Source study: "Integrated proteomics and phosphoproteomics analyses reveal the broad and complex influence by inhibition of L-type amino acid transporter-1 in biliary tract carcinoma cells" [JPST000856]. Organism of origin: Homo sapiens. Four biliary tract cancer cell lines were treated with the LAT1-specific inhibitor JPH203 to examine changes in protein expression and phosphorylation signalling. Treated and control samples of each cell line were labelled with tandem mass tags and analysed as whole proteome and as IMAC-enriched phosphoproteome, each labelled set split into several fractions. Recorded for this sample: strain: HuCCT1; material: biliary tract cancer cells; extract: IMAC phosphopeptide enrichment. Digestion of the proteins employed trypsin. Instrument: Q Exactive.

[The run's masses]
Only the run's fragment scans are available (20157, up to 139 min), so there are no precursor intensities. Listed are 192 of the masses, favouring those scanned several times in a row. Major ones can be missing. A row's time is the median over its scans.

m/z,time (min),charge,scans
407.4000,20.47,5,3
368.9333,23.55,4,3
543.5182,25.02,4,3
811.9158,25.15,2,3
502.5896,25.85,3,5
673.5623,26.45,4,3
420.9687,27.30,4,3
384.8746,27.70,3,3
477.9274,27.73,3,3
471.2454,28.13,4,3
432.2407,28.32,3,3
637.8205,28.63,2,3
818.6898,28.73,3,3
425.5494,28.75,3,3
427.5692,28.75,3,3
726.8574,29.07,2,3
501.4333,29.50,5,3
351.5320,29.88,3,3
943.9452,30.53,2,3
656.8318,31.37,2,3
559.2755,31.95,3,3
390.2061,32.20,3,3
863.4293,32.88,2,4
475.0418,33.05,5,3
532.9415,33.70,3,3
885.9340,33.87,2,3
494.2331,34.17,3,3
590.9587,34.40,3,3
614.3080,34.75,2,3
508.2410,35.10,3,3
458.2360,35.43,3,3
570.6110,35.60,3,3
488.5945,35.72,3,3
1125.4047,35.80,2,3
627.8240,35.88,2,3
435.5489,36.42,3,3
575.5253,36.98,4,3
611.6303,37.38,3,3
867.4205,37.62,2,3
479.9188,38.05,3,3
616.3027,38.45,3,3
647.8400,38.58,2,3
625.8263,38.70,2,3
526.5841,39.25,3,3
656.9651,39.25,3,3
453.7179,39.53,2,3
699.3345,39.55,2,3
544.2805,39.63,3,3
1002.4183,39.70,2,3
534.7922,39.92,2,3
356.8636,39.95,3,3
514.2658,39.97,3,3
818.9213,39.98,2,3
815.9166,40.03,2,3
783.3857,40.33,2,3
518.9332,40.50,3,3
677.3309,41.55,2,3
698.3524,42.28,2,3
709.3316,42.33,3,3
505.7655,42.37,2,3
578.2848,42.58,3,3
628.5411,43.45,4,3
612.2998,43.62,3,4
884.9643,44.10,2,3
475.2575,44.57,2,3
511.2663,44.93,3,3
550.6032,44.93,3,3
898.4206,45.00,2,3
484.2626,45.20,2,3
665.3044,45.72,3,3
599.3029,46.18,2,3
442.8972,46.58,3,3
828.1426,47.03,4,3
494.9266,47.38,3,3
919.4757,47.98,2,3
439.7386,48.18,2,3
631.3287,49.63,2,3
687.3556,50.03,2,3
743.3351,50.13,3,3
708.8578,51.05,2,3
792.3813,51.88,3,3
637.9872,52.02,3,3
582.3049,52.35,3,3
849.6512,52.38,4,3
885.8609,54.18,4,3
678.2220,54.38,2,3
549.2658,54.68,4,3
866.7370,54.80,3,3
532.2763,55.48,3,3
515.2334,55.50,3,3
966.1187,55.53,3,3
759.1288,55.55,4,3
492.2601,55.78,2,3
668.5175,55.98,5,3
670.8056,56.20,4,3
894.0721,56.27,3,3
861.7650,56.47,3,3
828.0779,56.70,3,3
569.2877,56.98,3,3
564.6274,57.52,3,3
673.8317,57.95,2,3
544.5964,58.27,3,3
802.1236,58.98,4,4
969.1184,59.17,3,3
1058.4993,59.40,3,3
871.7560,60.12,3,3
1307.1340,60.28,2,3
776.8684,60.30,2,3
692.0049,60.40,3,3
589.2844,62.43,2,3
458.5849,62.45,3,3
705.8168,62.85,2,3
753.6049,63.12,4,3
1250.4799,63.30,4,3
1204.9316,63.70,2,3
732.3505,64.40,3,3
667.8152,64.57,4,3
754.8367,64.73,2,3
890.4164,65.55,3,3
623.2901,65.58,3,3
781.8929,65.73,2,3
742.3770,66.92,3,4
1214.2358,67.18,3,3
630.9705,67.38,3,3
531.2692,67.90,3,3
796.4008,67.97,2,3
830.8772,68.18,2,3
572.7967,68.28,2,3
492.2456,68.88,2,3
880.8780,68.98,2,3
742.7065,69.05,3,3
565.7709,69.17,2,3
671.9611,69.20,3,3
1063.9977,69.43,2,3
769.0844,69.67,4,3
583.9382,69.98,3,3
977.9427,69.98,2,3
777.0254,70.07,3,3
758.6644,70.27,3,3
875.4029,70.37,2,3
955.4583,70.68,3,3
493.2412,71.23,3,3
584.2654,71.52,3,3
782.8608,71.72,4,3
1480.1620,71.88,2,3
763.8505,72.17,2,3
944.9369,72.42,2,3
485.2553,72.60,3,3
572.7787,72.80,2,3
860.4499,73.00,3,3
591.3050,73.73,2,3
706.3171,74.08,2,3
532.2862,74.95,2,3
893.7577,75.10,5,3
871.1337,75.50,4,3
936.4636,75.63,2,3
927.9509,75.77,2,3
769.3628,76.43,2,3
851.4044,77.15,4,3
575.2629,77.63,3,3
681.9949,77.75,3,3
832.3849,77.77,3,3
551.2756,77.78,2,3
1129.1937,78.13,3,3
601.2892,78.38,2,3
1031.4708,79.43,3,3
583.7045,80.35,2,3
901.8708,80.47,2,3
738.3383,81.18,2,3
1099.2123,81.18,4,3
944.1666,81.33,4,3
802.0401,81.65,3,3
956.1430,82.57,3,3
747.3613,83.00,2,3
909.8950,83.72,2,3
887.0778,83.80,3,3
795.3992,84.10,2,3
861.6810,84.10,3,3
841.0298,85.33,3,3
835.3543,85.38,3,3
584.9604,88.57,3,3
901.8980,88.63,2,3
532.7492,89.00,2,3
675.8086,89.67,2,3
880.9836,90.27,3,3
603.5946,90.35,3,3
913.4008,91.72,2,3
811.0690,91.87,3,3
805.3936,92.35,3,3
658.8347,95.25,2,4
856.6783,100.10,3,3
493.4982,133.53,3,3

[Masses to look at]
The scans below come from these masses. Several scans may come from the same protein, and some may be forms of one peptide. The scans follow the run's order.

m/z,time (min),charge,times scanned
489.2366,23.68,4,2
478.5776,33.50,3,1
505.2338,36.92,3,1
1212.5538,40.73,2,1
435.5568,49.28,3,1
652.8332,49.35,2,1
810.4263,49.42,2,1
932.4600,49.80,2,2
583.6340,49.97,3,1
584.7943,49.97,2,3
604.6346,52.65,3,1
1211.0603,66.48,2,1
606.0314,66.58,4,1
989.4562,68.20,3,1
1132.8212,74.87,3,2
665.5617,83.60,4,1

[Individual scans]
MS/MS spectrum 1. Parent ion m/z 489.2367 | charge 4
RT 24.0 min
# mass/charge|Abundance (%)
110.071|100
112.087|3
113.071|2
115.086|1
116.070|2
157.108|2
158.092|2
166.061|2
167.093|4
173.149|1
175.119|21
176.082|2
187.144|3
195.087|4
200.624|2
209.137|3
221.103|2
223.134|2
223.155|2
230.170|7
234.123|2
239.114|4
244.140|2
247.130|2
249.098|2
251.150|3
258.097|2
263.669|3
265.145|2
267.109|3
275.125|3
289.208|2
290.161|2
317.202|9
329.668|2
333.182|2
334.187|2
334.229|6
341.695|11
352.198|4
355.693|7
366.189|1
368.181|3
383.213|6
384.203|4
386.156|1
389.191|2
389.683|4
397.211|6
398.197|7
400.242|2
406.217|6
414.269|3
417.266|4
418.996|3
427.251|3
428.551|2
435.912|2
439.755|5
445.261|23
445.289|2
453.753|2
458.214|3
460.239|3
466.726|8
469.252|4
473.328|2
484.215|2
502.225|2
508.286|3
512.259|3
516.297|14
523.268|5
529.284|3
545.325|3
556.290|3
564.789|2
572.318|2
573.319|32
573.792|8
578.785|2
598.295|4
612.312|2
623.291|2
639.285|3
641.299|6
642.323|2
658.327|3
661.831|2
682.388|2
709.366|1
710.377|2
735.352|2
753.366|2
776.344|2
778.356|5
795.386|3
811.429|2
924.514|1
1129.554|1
Peptide call: [TMT6plex]-SQASPSEDEETFELR (confidence 90%)
Protein: BTB/POZ domain-containing adapter for CUL3-mediated RhoA degradation protein 2 (TNFAIP1, Q13829)
Fragment ions:
| m/z | ion |
|---|---|
| 445.261 | b2 |
| 175.119 | y1 |
| 516.297 | b3 |
| 317.202 | b1 |
| 230.170 | whole tag |
| 417.266 | a2 |
| 112.087 | R-NH3 immonium |
| 427.251 | b2-H2O |
| 157.108 | y1-H2O |
| 389.191 | y6-NH3++ |
| 289.208 | a1 |
| 158.092 | y1-NH3 |
| 333.182 | y5++ |

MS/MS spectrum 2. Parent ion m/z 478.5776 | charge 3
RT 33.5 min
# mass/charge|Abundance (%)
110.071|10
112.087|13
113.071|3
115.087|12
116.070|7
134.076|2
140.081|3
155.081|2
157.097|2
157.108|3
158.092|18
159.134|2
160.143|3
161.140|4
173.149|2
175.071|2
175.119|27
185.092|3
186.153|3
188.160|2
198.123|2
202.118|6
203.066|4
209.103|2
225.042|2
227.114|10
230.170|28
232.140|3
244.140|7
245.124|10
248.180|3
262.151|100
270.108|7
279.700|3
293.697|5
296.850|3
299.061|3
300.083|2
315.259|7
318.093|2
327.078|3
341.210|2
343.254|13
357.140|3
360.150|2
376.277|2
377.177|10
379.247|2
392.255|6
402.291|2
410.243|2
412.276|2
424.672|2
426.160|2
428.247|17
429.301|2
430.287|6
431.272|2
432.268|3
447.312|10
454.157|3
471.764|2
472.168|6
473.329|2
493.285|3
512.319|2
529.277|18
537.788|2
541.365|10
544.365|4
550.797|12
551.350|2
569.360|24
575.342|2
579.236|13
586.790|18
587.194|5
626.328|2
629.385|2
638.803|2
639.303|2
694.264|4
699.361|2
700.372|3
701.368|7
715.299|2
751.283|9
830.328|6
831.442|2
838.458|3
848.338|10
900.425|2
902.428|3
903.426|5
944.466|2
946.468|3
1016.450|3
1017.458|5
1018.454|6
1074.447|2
Peptide call: [TMT6plex]-ISRPGDSDDSR (confidence 99%)
Protein: Heterogeneous nuclear ribonucleoprotein L (HNRNPL, P14866)
Fragment ions:
| m/z | ion |
|---|---|
| 262.151 | y2 |
| 230.170 | whole tag |
| 175.119 | y1 |
| 569.360 | b3-NH3 |
| 529.277 | b8++ |
| 158.092 | y1-NH3 |
| 586.790 | b9++ |
| 428.247 | b6++ |
| 579.236 | y5 |
| 112.087 | R-NH3 immonium |
| 343.254 | b1 |
| 245.124 | y2-NH3 |
| 848.338 | y8 |
| 377.177 | y3 |
| 751.283 | y7 |
| 315.259 | a1 |
| 244.140 | y2-H2O |
| 270.108 | int. PGD |
| 830.328 | y8-H2O |
| 430.287 | b2 |
| 472.168 | int. PGDSD |
| 293.697 | b3++ |
| 587.194 | int. PGDSDD |
| 203.066 | int. DS |
| 694.264 | y6 |
| 157.108 | y1-H2O |
| 357.140 | int. PGDS |
| 838.458 | b6-NH3 |
| 471.764 | b7++ |
| 318.093 | int. DSD |
| 155.081 | int. PG |
| 412.276 | b2-H2O |
| 300.083 | int. DSD-H2O |
| 402.291 | a2 |
| 360.150 | y3-NH3 |
| 424.672 | y8++ |
| 175.071 | int. DS-CO |
| 1074.447 | y10-NH3 |

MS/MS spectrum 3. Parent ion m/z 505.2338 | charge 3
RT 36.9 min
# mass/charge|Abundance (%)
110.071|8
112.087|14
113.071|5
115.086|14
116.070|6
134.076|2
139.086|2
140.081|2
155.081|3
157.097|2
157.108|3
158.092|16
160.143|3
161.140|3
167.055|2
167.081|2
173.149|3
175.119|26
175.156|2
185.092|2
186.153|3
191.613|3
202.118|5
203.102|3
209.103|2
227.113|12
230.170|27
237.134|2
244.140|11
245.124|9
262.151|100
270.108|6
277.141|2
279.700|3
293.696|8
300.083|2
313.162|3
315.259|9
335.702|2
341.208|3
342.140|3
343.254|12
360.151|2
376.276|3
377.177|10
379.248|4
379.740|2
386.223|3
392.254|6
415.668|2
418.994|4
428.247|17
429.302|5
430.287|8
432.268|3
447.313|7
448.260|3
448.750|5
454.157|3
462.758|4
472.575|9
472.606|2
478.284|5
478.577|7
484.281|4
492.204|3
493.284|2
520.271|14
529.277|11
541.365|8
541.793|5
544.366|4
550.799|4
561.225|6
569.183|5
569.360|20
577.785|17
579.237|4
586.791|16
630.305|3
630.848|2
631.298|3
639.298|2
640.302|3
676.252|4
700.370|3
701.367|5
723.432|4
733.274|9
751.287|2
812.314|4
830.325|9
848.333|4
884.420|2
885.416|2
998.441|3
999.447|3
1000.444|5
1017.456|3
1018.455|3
Against scan 2, this peptide measures about 79.97 Da heavier. The peaks in common include scan 2's b1, b2, b3++, b6++, y1, y2 and y3.
Peptide call: [TMT6plex]-ISRPGDS[Phospho]DDSR (confidence 99%)
Protein: Heterogeneous nuclear ribonucleoprotein L (HNRNPL, P14866)
Fragment ions:
| m/z | ion |
|---|---|
| 262.151 | y2 |
| 230.170 | whole tag |
| 175.119 | y1 |
| 569.360 | b3-NH3 |
| 577.785 | b9-H3PO4++ |
| 428.247 | b6++ |
| 158.092 | y1-NH3 |
| 112.087 | R-NH3 immonium |
| 520.271 | b8-H3PO4++ |
| 343.254 | b1 |
| 244.140 | y2-H2O |
| 377.177 | y3 |
| 245.124 | y2-NH3 |
| 733.274 | y7-H3PO4 |
| 830.325 | y8-H3PO4 |
| 315.259 | a1 |
| 472.575 | parent-H3PO4+++ |
| 293.696 | b3++ |
| 430.287 | b2 |
| 270.108 | int. PGD |
| 561.225 | y5-H3PO4 |
| 676.252 | y6-H3PO4 |
| 462.758 | b7-H3PO4++ |
| 723.432 | b5-NH3 |
| 155.081 | int. PG |
| 157.108 | y1-H2O |
| 492.204 | y4 |
| 415.668 | y8-H3PO4++ |
| 360.151 | y3-NH3 |

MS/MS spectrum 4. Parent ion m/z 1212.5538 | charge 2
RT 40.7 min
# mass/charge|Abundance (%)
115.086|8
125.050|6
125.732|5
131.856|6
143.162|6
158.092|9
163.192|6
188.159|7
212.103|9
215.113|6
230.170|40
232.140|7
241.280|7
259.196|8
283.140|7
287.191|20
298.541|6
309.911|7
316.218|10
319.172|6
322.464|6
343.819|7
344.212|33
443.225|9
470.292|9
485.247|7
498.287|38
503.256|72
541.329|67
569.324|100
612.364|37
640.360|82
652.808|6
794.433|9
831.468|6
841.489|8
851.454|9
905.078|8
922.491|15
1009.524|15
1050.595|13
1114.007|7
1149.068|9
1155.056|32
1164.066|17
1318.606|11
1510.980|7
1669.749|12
Peptide call: [TMT6plex]-GGPGAAPGGASPASSSSAASS[Phospho]PSSGR (confidence 60%) or [TMT6plex]-GGPGAAPGGASPAS[Phospho]SSSAASSPSSGR (confidence 5%) or [TMT6plex]-GGPGAAPGGASPASS[Phospho]SSAASSPSSGR (confidence 5%) or [TMT6plex]-GGPGAAPGGASPASSS[Phospho]SAASSPSSGR (confidence 5%)
Protein: Krueppel-like factor 16 (KLF16, Q9BXK1), if the peptide is right
Fragment ions (top candidate):
| m/z | ion |
|---|---|
| 569.324 | b5 |
| 640.360 | b6 |
| 503.256 | y5 |
| 541.329 | a5 |
| 230.170 | whole tag |
| 498.287 | b4 |
| 612.364 | a6 |
| 344.212 | b2 |
| 287.191 | b1 |
| 1009.524 | b11 |
| 922.491 | b10 |
| 316.218 | a2 |
| 851.454 | b9 |
| 794.433 | b8 |
| 158.092 | y1-NH3 |
| 470.292 | a4 |
| 212.103 | int. GPG |
| 259.196 | a1 |
| 283.140 | int. GPGA |
| 232.140 | y2 |
| 485.247 | y5-H2O |
| 215.113 | y2-NH3 |
| 319.172 | y3 |

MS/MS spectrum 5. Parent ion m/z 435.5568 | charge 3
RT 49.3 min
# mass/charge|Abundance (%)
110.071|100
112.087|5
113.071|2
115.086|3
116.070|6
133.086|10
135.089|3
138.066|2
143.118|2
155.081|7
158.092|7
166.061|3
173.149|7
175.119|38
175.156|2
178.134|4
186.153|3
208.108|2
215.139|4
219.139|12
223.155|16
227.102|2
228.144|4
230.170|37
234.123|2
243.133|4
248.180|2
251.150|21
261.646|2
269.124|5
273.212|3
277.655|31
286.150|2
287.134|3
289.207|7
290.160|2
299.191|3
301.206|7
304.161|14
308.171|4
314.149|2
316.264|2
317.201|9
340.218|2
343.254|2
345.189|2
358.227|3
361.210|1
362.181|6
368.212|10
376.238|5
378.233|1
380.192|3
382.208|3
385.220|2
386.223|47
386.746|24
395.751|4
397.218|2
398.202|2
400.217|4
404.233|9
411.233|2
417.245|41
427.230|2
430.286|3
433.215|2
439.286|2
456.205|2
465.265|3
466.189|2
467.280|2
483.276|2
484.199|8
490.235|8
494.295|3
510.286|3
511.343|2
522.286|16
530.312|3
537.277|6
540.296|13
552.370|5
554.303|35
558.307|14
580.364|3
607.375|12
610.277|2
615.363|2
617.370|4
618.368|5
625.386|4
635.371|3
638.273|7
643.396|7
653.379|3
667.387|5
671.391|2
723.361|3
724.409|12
Peptide call: [TMT6plex]-SS[Phospho]PGIHLER (confidence 98%)
Protein: Mediator of DNA damage checkpoint protein 1 (MDC1, Q14676)
Fragment ions:
| m/z | ion |
|---|---|
| 110.071 | H immonium |
| 386.223 | b2-H3PO4 |
| 417.245 | y3 |
| 175.119 | y1 |
| 230.170 | whole tag |
| 554.303 | y4 |
| 277.655 | y4++ |
| 251.150 | int. IH |
| 223.155 | int. IH-CO |
| 304.161 | y2 |
| 540.296 | b4-H3PO4 |
| 724.409 | y6 |
| 317.201 | b1 |
| 484.199 | b2 |
| 155.081 | int. PG |
| 158.092 | y1-NH3 |
| 289.207 | a1 |
| 638.273 | b4 |
| 362.181 | int. HLE-H2O |
| 537.277 | y4-NH3 |
| 112.087 | R-NH3 immonium |
| 667.387 | y5 |
| 400.217 | y3-NH3 |
| 243.133 | int. LE |
| 215.139 | int. LE-CO |
| 308.171 | int. GIH |
| 287.134 | y2-NH3 |
| 380.192 | int. HLE |
| 653.379 | b5-H3PO4 |
| 411.233 | y7++ |
| 610.277 | a4 |
| 456.205 | a2 |
| 483.276 | b3-H3PO4 |
| 466.189 | b2-H2O |
| 286.150 | y2-H2O |

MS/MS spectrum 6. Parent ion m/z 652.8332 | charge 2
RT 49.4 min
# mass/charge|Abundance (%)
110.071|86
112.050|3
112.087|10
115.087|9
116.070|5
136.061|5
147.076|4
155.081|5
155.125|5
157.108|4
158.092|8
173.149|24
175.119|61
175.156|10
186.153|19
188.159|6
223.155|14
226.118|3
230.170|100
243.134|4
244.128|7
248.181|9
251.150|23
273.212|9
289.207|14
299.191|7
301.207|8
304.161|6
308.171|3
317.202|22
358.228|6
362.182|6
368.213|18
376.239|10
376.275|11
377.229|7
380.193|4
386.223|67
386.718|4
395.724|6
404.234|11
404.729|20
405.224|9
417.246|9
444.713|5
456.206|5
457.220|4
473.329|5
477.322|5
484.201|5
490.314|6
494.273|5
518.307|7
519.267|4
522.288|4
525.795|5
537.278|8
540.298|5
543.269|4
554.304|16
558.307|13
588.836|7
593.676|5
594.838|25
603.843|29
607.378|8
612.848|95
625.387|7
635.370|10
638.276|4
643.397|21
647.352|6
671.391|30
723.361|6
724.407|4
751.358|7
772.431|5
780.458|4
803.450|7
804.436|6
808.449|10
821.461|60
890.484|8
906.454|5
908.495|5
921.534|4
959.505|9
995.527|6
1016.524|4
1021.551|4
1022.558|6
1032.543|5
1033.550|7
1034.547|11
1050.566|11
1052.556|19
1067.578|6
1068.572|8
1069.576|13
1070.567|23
The same neutral mass as scan 5, in a different charge state and at about the same time. Recurring here: that scan's b1, b2, b4, y1, y2, y3, y4 and y6.
Peptide call: [TMT6plex]-SS[Phospho]PGIHLER (confidence 95%)
Protein: Mediator of DNA damage checkpoint protein 1 (MDC1, Q14676)
Fragment ions:
| m/z | ion |
|---|---|
| 230.170 | whole tag |
| 110.071 | H immonium |
| 386.223 | b2-H3PO4 |
| 175.119 | y1 |
| 821.461 | y7 |
| 603.843 | parent-H3PO4++ |
| 317.202 | b1 |
| 554.304 | y4 |
| 289.207 | a1 |
| 112.087 | R-NH3 immonium |
| 405.224 | int. PGIH |
| 417.246 | y3 |
| 158.092 | y1-NH3 |
| 537.278 | y4-NH3 |
| 890.484 | y8-H3PO4 |
| 518.307 | int. PGIHL |
| 803.450 | y7-H2O |
| 751.358 | b5 |
| 723.361 | a5 |
| 647.352 | int. PGIHLE |
| 304.161 | y2 |
| 395.724 | b6-H3PO4++ |
| 804.436 | y7-NH3 |
| 362.182 | int. HLE-H2O |
| 540.298 | b4-H3PO4 |
| 484.201 | b2 |
| 444.713 | b6++ |
| 456.206 | a2 |
| 157.108 | y1-H2O |
| 380.193 | int. HLE |
| 724.407 | y6 |
| 638.276 | b4 |
| 308.171 | int. GIH |

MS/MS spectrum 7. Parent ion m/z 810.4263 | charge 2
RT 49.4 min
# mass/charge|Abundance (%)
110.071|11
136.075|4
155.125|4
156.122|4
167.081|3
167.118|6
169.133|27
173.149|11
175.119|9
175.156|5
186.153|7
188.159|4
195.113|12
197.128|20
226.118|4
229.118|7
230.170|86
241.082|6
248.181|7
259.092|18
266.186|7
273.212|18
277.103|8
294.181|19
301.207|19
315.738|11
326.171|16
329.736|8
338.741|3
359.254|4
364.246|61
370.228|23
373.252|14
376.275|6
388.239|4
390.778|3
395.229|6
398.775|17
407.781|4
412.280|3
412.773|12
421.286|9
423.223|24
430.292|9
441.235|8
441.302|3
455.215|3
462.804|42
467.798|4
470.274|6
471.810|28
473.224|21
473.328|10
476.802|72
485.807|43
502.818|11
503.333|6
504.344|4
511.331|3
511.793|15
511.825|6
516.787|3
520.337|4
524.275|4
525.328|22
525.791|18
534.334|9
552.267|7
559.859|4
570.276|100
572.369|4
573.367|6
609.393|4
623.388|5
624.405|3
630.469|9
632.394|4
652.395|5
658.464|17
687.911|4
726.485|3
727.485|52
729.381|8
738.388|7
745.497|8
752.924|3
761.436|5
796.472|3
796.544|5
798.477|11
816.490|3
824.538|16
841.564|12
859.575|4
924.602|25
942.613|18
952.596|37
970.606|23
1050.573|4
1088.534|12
Peptide call: [TMT6plex]-AK[TMT6plex]S[Phospho]PQPPVEE (confidence 99%)
Protein: Heterogeneous nuclear ribonucleoprotein U (HNRNPU, Q00839)
Fragment ions:
| m/z | ion |
|---|---|
| 570.276 | y5 |
| 230.170 | whole tag |
| 476.802 | b5-H3PO4++ |
| 727.485 | b3-H3PO4 |
| 952.596 | b5-H3PO4 |
| 423.223 | int. PPVE |
| 525.328 | b6-H3PO4++ |
| 473.224 | y4 |
| 294.181 | int. PPV |
| 301.207 | b1 |
| 273.212 | a1 |
| 259.092 | y2-H2O |
| 525.791 | b5++ |
| 658.464 | b2 |
| 326.171 | int. PVE |
| 824.538 | b4-H3PO4 |
| 630.469 | a2 |
| 277.103 | y2 |
| 552.267 | y5-H2O |
| 623.388 | b8-H3PO4++ |
| 761.436 | parent-H3PO4++ |
| 687.911 | b9-H3PO4++ |
| 1050.573 | b5 |
| 516.787 | b5-H2O++ |
| 455.215 | y4-H2O |

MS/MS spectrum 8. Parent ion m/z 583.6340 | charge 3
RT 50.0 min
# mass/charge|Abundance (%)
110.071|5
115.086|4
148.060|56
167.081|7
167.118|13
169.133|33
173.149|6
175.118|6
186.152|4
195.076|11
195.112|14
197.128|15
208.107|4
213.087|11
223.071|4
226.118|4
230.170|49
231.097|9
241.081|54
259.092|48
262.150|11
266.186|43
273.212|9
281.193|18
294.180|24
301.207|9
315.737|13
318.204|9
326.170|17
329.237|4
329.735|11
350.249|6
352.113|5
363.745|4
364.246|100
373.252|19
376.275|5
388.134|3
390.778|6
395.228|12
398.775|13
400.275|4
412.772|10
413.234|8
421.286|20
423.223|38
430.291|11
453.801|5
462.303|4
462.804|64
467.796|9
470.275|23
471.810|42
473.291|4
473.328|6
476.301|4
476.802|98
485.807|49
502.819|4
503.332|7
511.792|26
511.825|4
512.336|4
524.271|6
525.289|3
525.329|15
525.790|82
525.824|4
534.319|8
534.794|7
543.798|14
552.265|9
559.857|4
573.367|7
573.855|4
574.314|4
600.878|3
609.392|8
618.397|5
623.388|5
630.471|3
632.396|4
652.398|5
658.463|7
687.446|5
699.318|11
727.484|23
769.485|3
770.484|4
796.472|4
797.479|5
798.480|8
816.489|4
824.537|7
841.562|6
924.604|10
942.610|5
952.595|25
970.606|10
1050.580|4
Compared with scan 7, this peptide measures about 129.04 Da heavier. Shared peaks include that scan's b1, b2, b5 and b5++. Shifted by that mass: that scan's y5 to 699.318 (y6 here).
Peptide call: [TMT6plex]-AK[TMT6plex]S[Phospho]PQPPVEEE (confidence 99%)
Protein: Heterogeneous nuclear ribonucleoprotein U (HNRNPU, Q00839)
Fragment ions:
| m/z | ion |
|---|---|
| 364.246 | b3-H3PO4++ |
| 476.802 | b5-H3PO4++ |
| 525.790 | b5++ |
| 148.060 | y1 |
| 230.170 | whole tag |
| 259.092 | y2-H2O |
| 423.223 | int. PPVE |
| 952.595 | b5-H3PO4 |
| 294.180 | int. PPV |
| 727.484 | b3-H3PO4 |
| 326.170 | int. PVE |
| 525.329 | b6-H3PO4++ |
| 329.735 | b2++ |
| 699.318 | y6 |
| 412.772 | b4-H3PO4++ |
| 301.207 | b1 |
| 552.265 | int. PPVEE |
| 273.212 | a1 |
| 413.234 | b3++ |
| 658.463 | b2 |
| 824.537 | b4-H3PO4 |
| 623.388 | b8-H3PO4++ |
| 573.855 | b7-H3PO4++ |
| 574.314 | b6++ |
| 1050.580 | b5 |
| 388.134 | y3-H2O |
| 630.471 | a2 |

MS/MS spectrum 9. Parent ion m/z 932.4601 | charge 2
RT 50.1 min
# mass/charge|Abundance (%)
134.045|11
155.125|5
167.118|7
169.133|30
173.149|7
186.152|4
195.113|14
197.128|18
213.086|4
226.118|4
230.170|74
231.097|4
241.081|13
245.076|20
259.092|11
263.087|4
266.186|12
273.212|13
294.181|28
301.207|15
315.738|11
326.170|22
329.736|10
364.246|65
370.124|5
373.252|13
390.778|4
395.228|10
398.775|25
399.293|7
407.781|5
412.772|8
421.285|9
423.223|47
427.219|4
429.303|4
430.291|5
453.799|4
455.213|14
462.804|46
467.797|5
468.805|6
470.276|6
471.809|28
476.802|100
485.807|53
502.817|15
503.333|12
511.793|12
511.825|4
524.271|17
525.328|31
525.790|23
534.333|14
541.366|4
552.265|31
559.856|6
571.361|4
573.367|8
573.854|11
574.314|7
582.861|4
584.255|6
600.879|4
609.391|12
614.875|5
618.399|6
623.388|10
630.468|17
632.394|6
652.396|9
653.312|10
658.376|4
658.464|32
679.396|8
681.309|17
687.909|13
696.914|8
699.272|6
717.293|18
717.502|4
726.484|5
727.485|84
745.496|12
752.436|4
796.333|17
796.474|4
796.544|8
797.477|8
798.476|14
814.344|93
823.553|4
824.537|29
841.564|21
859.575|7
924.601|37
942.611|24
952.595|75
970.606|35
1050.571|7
Against scan 8, this peptide measures about 115.03 Da heavier. Recurring here: that scan's b1, b2, b5 and b6++. Shifted by that mass: that scan's y1 to 263.087 (y2 here), y6 to 814.344 (y7 here).
Peptide call: [TMT6plex]-AK[TMT6plex]S[Phospho]PQPPVEEED (confidence 99%)
Protein: Heterogeneous nuclear ribonucleoprotein U (HNRNPU, Q00839)
Fragment ions:
| m/z | ion |
|---|---|
| 814.344 | y7 |
| 727.485 | b3-H3PO4 |
| 952.595 | b5-H3PO4 |
| 230.170 | whole tag |
| 423.223 | int. PPVE |
| 658.464 | b2 |
| 525.328 | b6-H3PO4++ |
| 552.265 | int. PPVEE |
| 824.537 | b4-H3PO4 |
| 294.181 | int. PPV |
| 326.170 | int. PVE |
| 245.076 | y2-H2O |
| 717.293 | y6 |
| 796.333 | y7-H2O |
| 681.309 | int. PPVEEE |
| 630.468 | a2 |
| 301.207 | b1 |
| 455.213 | int. PVEE |
| 687.909 | b9-H3PO4++ |
| 273.212 | a1 |
| 573.854 | b7-H3PO4++ |
| 134.045 | y1 |
| 623.388 | b8-H3PO4++ |
| 574.314 | b6++ |
| 1050.571 | b5 |
| 584.255 | int. PVEEE |
| 752.436 | b10-H3PO4++ |
| 263.087 | y2 |

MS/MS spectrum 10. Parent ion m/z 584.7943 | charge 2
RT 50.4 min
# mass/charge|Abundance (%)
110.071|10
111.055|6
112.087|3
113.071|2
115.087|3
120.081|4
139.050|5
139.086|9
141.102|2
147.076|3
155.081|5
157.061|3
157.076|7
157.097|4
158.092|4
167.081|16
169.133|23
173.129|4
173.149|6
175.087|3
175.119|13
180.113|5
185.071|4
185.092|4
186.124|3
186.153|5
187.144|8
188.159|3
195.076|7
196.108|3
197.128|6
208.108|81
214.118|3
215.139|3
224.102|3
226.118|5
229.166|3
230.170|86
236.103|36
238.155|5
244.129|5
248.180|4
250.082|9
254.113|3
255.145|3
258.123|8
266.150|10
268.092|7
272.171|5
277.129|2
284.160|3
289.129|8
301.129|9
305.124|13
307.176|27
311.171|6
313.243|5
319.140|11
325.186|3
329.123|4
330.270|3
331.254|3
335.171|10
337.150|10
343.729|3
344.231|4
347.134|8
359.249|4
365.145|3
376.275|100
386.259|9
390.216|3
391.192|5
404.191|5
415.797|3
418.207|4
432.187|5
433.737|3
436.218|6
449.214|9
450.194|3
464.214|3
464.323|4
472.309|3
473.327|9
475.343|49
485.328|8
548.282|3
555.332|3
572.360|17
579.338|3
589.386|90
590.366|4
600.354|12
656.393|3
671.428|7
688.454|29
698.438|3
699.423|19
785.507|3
Peptide call: [Acetyl]-SSS[Phospho]PVNVK[TMT6plex] (confidence 75%) or [Acetyl]-SS[Phospho]SPVNVK[TMT6plex] (confidence 15%) or [Acetyl]-S[Phospho]SSPVNVK[TMT6plex] (confidence 5%)
Protein: Heterogeneous nuclear ribonucleoprotein U (HNRNPU, Q00839)
Fragment ions (top candidate):
| m/z | ion |
|---|---|
| 376.275 | y1 |
| 589.386 | y3 |
| 230.170 | whole tag |
| 475.343 | y2 |
| 688.454 | y4 |
| 572.360 | y3-NH3 |
| 671.428 | y4-NH3 |
| 311.171 | int. PVN |
| 359.249 | y1-NH3 |
| 785.507 | y5 |

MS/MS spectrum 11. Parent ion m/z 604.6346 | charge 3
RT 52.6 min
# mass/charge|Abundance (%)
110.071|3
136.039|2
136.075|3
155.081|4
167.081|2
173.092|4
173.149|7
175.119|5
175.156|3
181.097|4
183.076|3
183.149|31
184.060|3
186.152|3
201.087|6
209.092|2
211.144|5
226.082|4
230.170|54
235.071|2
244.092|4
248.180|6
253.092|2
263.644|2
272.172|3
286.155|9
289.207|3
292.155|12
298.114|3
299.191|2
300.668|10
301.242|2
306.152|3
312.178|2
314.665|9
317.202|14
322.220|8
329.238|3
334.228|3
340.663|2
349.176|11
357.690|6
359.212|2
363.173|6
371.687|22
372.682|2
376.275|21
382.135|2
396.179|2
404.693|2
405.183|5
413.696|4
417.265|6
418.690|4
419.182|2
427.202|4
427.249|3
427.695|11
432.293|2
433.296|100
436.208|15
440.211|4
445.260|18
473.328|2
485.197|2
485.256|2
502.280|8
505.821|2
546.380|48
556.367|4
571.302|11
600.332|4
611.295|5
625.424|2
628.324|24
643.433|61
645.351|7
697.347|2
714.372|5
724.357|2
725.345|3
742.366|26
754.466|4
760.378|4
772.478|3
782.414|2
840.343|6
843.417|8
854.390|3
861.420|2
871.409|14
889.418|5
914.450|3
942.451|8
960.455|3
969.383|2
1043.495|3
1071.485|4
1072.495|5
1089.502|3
Peptide call: [TMT6plex]-SQGS[Phospho]GNEAEPLGK[TMT6plex] (confidence 99%)
Protein: SPATS2-like protein (SPATS2L, Q9NUQ6)
Fragment ions:
| m/z | ion |
|---|---|
| 433.296 | y2 |
| 643.433 | y4 |
| 230.170 | whole tag |
| 546.380 | y3 |
| 183.149 | int. PL-CO |
| 742.366 | b6-H3PO4 |
| 628.324 | b5-H3PO4 |
| 376.275 | y1 |
| 445.260 | b2 |
| 871.409 | b7-H3PO4 |
| 317.202 | b1 |
| 571.302 | b4-H3PO4 |
| 502.280 | b3 |
| 322.220 | y4++ |
| 942.451 | b8-H3PO4 |
| 201.087 | int. EA |
| 840.343 | b6 |
| 417.265 | a2 |
| 211.144 | int. PL |
| 754.466 | y5-H2O |
| 173.092 | int. EA-CO |
| 244.092 | int. NE |
| 226.082 | int. NE-H2O |
| 1071.485 | b9-H3PO4 |
| 427.249 | b2-H2O |
| 289.207 | a1 |
| 183.076 | int. EA-H2O |
| 772.478 | y5 |
| 969.383 | b7 |
| 625.424 | y4-H2O |
| 485.256 | b3-NH3 |

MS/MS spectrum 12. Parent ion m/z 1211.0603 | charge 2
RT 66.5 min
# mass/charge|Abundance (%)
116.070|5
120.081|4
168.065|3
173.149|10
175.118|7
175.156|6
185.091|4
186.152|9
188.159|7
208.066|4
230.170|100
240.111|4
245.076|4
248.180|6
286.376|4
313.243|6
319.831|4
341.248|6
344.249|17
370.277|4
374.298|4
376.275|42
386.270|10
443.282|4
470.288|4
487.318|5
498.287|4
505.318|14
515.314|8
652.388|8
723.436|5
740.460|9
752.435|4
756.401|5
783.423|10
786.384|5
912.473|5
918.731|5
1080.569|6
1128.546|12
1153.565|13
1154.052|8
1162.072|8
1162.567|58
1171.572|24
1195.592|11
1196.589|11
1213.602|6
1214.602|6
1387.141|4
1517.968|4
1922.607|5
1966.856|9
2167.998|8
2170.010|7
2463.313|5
Peptide call: [TMT6plex]-REGPVGGES[Phospho]DSEEMFEK[TMT6plex] (confidence 75%) or [TMT6plex]-REGPVGGESDS[Phospho]EEMFEK[TMT6plex] (confidence 25%)
Protein: Microtubule cross-linking factor 1 (MTCL1, Q9Y4B5)
Fragment ions (top candidate):
| m/z | ion |
|---|---|
| 230.170 | whole tag |
| 376.275 | y1 |
| 505.318 | y2 |
| 1128.546 | y7 |
| 1196.589 | b10-H3PO4 13C |
| 1195.592 | b10-H3PO4 |
| 386.270 | b1 |
| 783.423 | y4 |
| 1162.072 | parent-H3PO4++ |
| 652.388 | y3 |
| 515.314 | b2 |
| 1080.569 | b9-H3PO4 |
| 912.473 | y5 |
| 487.318 | a2 |
| 498.287 | b2-NH3 |
| 120.081 | F immonium |

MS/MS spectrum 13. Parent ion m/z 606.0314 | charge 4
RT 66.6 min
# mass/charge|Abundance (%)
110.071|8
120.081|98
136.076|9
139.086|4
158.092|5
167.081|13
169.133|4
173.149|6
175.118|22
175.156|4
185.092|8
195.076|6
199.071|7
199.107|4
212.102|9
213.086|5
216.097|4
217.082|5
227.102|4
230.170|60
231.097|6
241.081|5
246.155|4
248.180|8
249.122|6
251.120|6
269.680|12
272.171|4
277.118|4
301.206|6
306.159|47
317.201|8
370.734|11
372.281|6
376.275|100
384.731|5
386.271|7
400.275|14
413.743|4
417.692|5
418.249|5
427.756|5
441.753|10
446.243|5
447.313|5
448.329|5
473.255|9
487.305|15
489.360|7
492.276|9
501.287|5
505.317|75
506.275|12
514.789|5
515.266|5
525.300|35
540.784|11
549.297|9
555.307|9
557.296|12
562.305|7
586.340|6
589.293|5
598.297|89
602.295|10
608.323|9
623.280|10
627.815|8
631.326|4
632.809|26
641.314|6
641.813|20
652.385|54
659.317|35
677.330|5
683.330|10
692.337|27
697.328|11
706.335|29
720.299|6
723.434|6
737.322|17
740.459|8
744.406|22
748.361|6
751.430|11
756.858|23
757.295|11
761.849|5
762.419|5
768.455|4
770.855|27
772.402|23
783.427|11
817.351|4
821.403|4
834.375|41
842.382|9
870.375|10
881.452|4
Peptide call: [TMT6plex]-REGPVGGES[Phospho]DSEEMFEK[TMT6plex] (confidence 98%)
Protein: Microtubule cross-linking factor 1 (MTCL1, Q9Y4B5)
Fragment ions:
| m/z | ion |
|---|---|
| 376.275 | y1 |
| 120.081 | F immonium |
| 598.297 | b10-H3PO4++ |
| 505.317 | y2 |
| 230.170 | whole tag |
| 652.385 | y3 |
| 706.335 | b12-H3PO4++ |
| 770.855 | b13-H3PO4++ |
| 641.813 | b11-H3PO4++ |
| 487.305 | y2-H2O |
| 506.275 | b8++ |
| 540.784 | b9-H3PO4++ |
| 783.427 | y4 |
| 751.430 | b5-NH3 |
| 441.753 | b7++ |
| 555.307 | b3-NH3 |
| 740.459 | a5 |
| 199.071 | int. SE-H2O |
| 386.271 | b1 |
| 249.122 | int. FE-CO |
| 384.731 | b5++ |
| 217.082 | int. SE |
| 277.118 | int. FE |
| 768.455 | b5 |

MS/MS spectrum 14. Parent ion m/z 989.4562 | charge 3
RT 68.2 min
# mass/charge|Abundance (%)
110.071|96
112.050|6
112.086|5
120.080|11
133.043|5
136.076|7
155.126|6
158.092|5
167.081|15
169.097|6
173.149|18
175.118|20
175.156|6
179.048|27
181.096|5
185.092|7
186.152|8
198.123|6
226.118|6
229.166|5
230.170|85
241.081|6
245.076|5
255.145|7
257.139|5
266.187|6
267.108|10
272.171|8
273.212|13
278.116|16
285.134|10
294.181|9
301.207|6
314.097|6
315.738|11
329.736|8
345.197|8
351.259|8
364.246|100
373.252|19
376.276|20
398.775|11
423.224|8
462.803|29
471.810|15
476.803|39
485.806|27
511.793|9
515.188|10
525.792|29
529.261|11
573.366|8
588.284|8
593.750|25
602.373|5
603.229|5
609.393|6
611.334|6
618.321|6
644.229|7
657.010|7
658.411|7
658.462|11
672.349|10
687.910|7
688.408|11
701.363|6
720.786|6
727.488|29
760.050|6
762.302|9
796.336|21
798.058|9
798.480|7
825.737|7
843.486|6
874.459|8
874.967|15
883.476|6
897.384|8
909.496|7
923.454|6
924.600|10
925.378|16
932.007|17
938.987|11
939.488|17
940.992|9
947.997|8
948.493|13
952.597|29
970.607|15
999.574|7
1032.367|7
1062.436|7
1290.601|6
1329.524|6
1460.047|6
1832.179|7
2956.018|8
Relative to scan 8, this peptide measures about 1217.47 Da heavier. Shared peaks include that scan's b1, b2, b2++ and b5++.
Peptide call: [TMT6plex]-AK[TMT6plex]S[Phospho]PQPPVEEEDEHFDDTVVC[Carbamidomethyl] (confidence 85%)
Protein: Heterogeneous nuclear ribonucleoprotein U (HNRNPU, Q00839)
Fragment ions:
| m/z | ion |
|---|---|
| 364.246 | b3-H3PO4++ |
| 110.071 | H immonium |
| 230.170 | whole tag |
| 476.803 | b5-H3PO4++ |
| 525.792 | b5++ |
| 952.597 | b5-H3PO4 |
| 727.488 | b3-H3PO4 |
| 179.048 | y1 |
| 939.488 | b13-H3PO4++ 13C |
| 278.116 | y2 |
| 874.967 | b12-H3PO4++ 13C |
| 273.212 | a1 |
| 120.080 | F immonium |
| 938.987 | b13-H3PO4++ |
| 658.462 | b2 |
| 688.408 | b9-H3PO4++ 13C |
| 515.188 | int. HFDD |
| 294.181 | int. PPV |
| 874.459 | b12-H3PO4++ |
| 329.736 | b2++ |
| 423.224 | int. PPVE |
| 687.910 | b9-H3PO4++ |
| 1062.436 | y18-H2O++ |
| 923.454 | b12++ |
| 301.207 | b1 |
| 133.043 | C(cam) immonium |

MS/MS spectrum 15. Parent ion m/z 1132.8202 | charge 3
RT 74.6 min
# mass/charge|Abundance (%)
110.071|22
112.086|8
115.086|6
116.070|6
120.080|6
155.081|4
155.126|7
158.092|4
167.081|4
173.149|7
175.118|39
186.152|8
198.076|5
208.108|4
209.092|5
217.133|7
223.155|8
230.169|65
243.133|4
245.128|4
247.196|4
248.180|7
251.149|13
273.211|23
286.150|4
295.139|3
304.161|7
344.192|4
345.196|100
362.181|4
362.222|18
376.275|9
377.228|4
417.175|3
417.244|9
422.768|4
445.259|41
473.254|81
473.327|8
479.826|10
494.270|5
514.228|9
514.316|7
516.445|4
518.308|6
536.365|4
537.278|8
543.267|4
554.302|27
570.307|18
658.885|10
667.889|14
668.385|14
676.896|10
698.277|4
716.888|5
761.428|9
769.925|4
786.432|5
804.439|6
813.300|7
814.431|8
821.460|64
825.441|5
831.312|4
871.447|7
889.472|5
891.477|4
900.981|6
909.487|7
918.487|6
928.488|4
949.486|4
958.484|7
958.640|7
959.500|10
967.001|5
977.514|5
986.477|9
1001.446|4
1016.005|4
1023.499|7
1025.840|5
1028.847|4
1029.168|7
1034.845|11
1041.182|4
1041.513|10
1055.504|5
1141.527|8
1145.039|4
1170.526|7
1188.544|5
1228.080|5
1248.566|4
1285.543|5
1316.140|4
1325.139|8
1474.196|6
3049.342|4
Relative to scan 6, the neutral mass is about 2091.79 Da heavier. The peaks in common include scan 6's y1, y2, y3, y4 and y7.
Peptide call: [TMT6plex]-DQPPFGDS[Phospho]DDS[Phospho]VEADK[TMT6plex]SS[Phospho]PGIHLER (confidence 80%) or [TMT6plex]-DQPPFGDS[Phospho]DDS[Phospho]VEADK[TMT6plex]S[Phospho]SPGIHLER (confidence 15%)
Protein: Mediator of DNA damage checkpoint protein 1 (MDC1, Q14676)
Fragment ions (top candidate):
| m/z | ion |
|---|---|
| 345.196 | b1 |
| 473.254 | b2 |
| 230.169 | whole tag |
| 821.460 | y7 |
| 445.259 | a2 |
| 175.118 | y1 |
| 554.302 | y4 |
| 110.071 | H immonium |
| 570.307 | b3 |
| 668.385 | y10-H3PO4++ 13C |
| 667.889 | y10-H3PO4++ |
| 251.149 | int. IH |
| 986.477 | b7 |
| 514.228 | int. PPFGD |
| 417.244 | y3 |
| 223.155 | int. IH-CO |
| 112.086 | R-NH3 immonium |
| 814.431 | b5 |
| 537.278 | y4-NH3 |
| 958.484 | y15-H3PO4++ |
| 304.161 | y2 |
| 217.133 | int. PF-CO |
| 1170.526 | b9-H3PO4 |
| 871.447 | b6 |
| 518.308 | int. PGIHL |
| 804.439 | y7-NH3 |
| 120.080 | F immonium |
| 786.432 | a5 |
| 1055.504 | b8-H3PO4 |
| 825.441 | y13-H3PO4++ |
| 977.514 | y9-H3PO4 |
| 1285.543 | b10-H3PO4 |
| 245.128 | int. PF |
| 286.150 | y2-H2O |
| 155.081 | int. PG |
| 158.092 | y1-NH3 |
| 243.133 | int. LE |
| 417.175 | int. PFGD |

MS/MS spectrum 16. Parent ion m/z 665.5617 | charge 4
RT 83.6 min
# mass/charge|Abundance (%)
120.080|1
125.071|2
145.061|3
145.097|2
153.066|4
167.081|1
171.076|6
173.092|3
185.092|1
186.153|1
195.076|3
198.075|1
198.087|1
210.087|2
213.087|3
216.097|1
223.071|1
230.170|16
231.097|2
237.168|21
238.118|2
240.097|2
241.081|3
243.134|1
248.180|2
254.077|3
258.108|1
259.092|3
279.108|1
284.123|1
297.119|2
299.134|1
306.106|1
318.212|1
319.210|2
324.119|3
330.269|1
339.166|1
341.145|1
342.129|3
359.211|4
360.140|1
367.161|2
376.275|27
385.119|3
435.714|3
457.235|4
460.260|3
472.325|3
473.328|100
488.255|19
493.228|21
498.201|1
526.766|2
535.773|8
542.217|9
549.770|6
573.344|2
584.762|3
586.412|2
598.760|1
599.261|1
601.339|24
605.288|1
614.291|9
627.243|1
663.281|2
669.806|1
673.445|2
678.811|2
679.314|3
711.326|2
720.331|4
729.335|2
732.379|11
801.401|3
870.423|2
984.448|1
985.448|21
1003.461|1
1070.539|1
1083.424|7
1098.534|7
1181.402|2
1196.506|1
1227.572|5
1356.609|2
Peptide call: no peptide assigned

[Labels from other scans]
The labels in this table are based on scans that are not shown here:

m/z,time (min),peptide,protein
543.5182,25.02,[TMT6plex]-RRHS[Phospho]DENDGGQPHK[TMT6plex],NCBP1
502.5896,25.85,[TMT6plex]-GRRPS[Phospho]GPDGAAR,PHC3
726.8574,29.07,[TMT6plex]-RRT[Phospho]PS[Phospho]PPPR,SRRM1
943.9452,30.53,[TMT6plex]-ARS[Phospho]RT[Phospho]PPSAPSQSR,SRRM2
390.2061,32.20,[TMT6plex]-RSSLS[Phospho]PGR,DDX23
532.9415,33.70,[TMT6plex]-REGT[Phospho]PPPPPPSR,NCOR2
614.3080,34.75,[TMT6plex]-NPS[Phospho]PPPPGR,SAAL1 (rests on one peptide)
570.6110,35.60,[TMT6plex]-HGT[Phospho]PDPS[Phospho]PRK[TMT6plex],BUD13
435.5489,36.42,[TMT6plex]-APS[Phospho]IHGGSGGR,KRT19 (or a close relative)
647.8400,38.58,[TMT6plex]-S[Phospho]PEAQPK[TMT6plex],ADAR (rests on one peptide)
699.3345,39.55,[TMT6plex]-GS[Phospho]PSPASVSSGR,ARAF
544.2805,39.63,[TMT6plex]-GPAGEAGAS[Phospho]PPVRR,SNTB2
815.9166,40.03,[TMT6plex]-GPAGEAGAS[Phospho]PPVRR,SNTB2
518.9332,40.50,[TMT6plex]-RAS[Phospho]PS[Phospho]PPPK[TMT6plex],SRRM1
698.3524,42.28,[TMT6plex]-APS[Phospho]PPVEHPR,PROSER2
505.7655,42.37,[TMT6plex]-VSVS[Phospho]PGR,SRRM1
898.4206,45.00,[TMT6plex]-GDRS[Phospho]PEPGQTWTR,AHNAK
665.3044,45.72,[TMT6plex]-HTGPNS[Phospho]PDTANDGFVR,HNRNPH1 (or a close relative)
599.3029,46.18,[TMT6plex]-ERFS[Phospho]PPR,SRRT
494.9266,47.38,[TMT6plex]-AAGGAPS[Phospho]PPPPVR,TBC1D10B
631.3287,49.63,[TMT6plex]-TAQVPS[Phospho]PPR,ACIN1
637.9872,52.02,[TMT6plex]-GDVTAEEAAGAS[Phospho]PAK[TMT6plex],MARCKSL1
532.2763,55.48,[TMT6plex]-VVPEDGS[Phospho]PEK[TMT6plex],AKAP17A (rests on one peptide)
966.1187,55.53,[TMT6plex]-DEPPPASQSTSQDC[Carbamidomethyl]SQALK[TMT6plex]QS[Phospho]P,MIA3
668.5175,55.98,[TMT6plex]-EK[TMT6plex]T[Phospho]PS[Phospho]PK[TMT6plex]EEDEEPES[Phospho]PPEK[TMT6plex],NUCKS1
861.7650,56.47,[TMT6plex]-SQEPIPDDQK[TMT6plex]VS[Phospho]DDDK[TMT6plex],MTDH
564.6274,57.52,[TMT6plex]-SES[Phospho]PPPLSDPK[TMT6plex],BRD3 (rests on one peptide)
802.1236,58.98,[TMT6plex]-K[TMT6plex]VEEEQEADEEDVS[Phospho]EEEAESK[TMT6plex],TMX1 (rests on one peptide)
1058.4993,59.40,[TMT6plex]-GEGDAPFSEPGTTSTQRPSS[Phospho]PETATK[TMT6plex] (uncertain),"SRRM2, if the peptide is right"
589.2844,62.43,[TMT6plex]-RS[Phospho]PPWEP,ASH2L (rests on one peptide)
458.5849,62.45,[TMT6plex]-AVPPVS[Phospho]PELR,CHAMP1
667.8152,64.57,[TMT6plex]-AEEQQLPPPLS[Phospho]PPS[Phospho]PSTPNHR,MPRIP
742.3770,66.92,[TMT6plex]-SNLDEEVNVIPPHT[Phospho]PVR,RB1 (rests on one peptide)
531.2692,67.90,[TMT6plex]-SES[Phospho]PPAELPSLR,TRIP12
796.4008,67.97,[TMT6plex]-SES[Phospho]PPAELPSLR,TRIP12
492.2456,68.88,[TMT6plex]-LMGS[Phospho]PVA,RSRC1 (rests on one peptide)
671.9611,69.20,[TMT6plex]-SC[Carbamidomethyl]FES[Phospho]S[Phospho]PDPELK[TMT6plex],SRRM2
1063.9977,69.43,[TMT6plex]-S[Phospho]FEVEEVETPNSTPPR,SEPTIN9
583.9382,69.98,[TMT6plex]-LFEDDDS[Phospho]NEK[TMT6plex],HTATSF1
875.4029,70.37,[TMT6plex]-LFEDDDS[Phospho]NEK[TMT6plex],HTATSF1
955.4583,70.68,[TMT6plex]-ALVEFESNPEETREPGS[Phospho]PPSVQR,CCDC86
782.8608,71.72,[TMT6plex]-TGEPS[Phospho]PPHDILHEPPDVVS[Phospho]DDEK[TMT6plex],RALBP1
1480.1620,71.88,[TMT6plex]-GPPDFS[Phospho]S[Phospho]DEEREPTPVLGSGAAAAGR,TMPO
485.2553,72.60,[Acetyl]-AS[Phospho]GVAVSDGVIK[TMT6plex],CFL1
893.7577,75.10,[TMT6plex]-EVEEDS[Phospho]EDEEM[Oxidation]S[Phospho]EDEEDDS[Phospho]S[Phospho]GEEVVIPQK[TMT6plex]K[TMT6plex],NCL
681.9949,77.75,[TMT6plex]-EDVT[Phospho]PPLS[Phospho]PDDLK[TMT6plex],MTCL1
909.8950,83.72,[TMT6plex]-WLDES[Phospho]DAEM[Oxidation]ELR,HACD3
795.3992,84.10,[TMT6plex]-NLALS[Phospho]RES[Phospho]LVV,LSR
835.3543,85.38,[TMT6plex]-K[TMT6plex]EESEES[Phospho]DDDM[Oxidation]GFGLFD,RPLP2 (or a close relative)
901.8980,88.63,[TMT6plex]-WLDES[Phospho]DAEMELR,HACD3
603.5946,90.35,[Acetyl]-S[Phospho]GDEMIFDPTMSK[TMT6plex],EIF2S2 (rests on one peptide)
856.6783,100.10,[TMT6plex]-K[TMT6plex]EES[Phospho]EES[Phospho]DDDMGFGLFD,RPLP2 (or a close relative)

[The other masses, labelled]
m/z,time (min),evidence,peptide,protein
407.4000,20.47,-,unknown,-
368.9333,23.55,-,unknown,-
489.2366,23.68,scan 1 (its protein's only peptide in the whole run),[TMT6plex]-SQASPSEDEETFELR,TNFAIP1 (rests on one peptide)
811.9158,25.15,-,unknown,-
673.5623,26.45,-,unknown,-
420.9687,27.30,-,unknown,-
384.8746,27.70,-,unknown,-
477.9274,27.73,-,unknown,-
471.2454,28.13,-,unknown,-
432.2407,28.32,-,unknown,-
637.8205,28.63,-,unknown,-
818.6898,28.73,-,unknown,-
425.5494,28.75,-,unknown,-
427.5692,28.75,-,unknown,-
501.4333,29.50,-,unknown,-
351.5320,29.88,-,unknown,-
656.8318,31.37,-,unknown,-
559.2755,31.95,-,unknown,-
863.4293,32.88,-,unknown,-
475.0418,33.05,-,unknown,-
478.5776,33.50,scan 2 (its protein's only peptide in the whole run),[TMT6plex]-ISRPGDSDDSR,HNRNPL (rests on one peptide)
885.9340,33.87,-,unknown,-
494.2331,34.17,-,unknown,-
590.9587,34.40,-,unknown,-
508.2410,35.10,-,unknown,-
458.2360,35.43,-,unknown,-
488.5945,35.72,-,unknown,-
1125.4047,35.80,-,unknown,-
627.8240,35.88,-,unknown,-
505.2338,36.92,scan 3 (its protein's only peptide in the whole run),[TMT6plex]-ISRPGDS[Phospho]DDSR,HNRNPL (rests on one peptide)
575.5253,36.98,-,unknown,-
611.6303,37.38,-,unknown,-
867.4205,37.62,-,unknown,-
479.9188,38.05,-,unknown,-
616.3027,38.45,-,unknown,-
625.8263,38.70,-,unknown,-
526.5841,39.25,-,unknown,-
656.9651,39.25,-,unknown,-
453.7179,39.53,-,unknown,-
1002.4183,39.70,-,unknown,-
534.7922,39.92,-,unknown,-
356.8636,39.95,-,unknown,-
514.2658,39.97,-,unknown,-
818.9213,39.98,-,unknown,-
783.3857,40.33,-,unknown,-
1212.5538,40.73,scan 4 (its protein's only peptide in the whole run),[TMT6plex]-GGPGAAPGGASPASSSSAASS[Phospho]PSSGR (uncertain),"KLF16, if the peptide is right (rests on one peptide)"
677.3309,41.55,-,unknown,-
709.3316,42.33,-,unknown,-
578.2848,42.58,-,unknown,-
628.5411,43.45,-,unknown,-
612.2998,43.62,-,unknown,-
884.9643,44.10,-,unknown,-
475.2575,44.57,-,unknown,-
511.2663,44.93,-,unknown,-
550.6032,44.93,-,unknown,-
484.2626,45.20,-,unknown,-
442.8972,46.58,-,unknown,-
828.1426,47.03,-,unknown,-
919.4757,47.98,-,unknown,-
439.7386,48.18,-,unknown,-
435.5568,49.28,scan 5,[TMT6plex]-SS[Phospho]PGIHLER,MDC1
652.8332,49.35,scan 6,[TMT6plex]-SS[Phospho]PGIHLER,MDC1
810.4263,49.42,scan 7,[TMT6plex]-AK[TMT6plex]S[Phospho]PQPPVEE,HNRNPU
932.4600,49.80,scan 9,[TMT6plex]-AK[TMT6plex]S[Phospho]PQPPVEEED,HNRNPU
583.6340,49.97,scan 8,[TMT6plex]-AK[TMT6plex]S[Phospho]PQPPVEEE,HNRNPU
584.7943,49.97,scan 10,[Acetyl]-SSS[Phospho]PVNVK[TMT6plex] (site uncertain),HNRNPU
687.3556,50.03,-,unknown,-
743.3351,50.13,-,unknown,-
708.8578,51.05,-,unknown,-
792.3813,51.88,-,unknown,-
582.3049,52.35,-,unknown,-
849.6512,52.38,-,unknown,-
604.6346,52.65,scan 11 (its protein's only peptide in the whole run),[TMT6plex]-SQGS[Phospho]GNEAEPLGK[TMT6plex],SPATS2L (rests on one peptide)
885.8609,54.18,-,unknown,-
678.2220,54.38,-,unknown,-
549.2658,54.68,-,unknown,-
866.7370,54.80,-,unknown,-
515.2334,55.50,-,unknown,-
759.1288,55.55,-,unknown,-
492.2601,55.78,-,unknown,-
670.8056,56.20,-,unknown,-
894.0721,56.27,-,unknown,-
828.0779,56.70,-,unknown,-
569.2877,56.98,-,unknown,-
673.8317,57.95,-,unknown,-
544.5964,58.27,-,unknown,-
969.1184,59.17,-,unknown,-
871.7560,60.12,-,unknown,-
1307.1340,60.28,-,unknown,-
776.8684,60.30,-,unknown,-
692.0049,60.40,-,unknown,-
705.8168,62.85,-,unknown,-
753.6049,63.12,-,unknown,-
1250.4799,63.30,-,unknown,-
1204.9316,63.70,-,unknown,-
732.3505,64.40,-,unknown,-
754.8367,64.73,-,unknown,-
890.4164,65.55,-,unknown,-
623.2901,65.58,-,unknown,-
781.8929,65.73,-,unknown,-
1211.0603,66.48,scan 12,[TMT6plex]-REGPVGGES[Phospho]DSEEMFEK[TMT6plex] (site uncertain),MTCL1
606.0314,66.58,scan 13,[TMT6plex]-REGPVGGES[Phospho]DSEEMFEK[TMT6plex],MTCL1
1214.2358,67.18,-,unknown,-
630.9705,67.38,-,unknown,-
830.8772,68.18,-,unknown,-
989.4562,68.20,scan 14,[TMT6plex]-AK[TMT6plex]S[Phospho]PQPPVEEEDEHFDDTVVC[Carbamidomethyl],HNRNPU
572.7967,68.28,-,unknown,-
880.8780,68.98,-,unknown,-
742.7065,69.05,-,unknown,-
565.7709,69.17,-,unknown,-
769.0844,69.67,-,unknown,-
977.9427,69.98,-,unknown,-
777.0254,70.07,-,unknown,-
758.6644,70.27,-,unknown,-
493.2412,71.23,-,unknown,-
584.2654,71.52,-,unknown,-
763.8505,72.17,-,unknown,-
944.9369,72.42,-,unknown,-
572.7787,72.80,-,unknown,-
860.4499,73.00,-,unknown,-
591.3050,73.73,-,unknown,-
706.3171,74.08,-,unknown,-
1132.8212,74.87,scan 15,[TMT6plex]-DQPPFGDS[Phospho]DDS[Phospho]VEADK[TMT6plex]SS[Phospho]PGIHLER (site uncertain),MDC1
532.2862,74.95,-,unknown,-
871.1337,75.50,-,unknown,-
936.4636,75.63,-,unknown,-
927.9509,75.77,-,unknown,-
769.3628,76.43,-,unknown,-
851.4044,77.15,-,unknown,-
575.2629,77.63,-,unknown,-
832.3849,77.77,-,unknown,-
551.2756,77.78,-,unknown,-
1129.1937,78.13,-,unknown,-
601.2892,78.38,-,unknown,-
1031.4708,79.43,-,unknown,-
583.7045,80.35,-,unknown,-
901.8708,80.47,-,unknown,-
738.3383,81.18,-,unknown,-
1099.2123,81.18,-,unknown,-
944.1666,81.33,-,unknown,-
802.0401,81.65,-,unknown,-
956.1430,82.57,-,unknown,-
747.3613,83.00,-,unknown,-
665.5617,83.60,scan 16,unknown,-
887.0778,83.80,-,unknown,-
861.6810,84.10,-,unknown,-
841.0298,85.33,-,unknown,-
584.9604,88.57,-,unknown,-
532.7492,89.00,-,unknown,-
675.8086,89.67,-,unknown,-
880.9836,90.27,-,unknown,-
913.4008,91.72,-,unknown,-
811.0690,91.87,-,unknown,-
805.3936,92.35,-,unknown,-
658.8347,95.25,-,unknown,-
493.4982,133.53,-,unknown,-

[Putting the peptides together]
- Scans 5, 6 and 15: 2 peptides of Mediator of DNA damage checkpoint protein 1 (MDC1, Q14676). These scans cover residues 488-512 of its 2089 residues.
- Scans 7, 8, 9, 10 and 14: 5 peptides of Heterogeneous nuclear ribonucleoprotein U (HNRNPU, Q00839). These scans cover residues 2-9 and 269-289 of its 825 residues.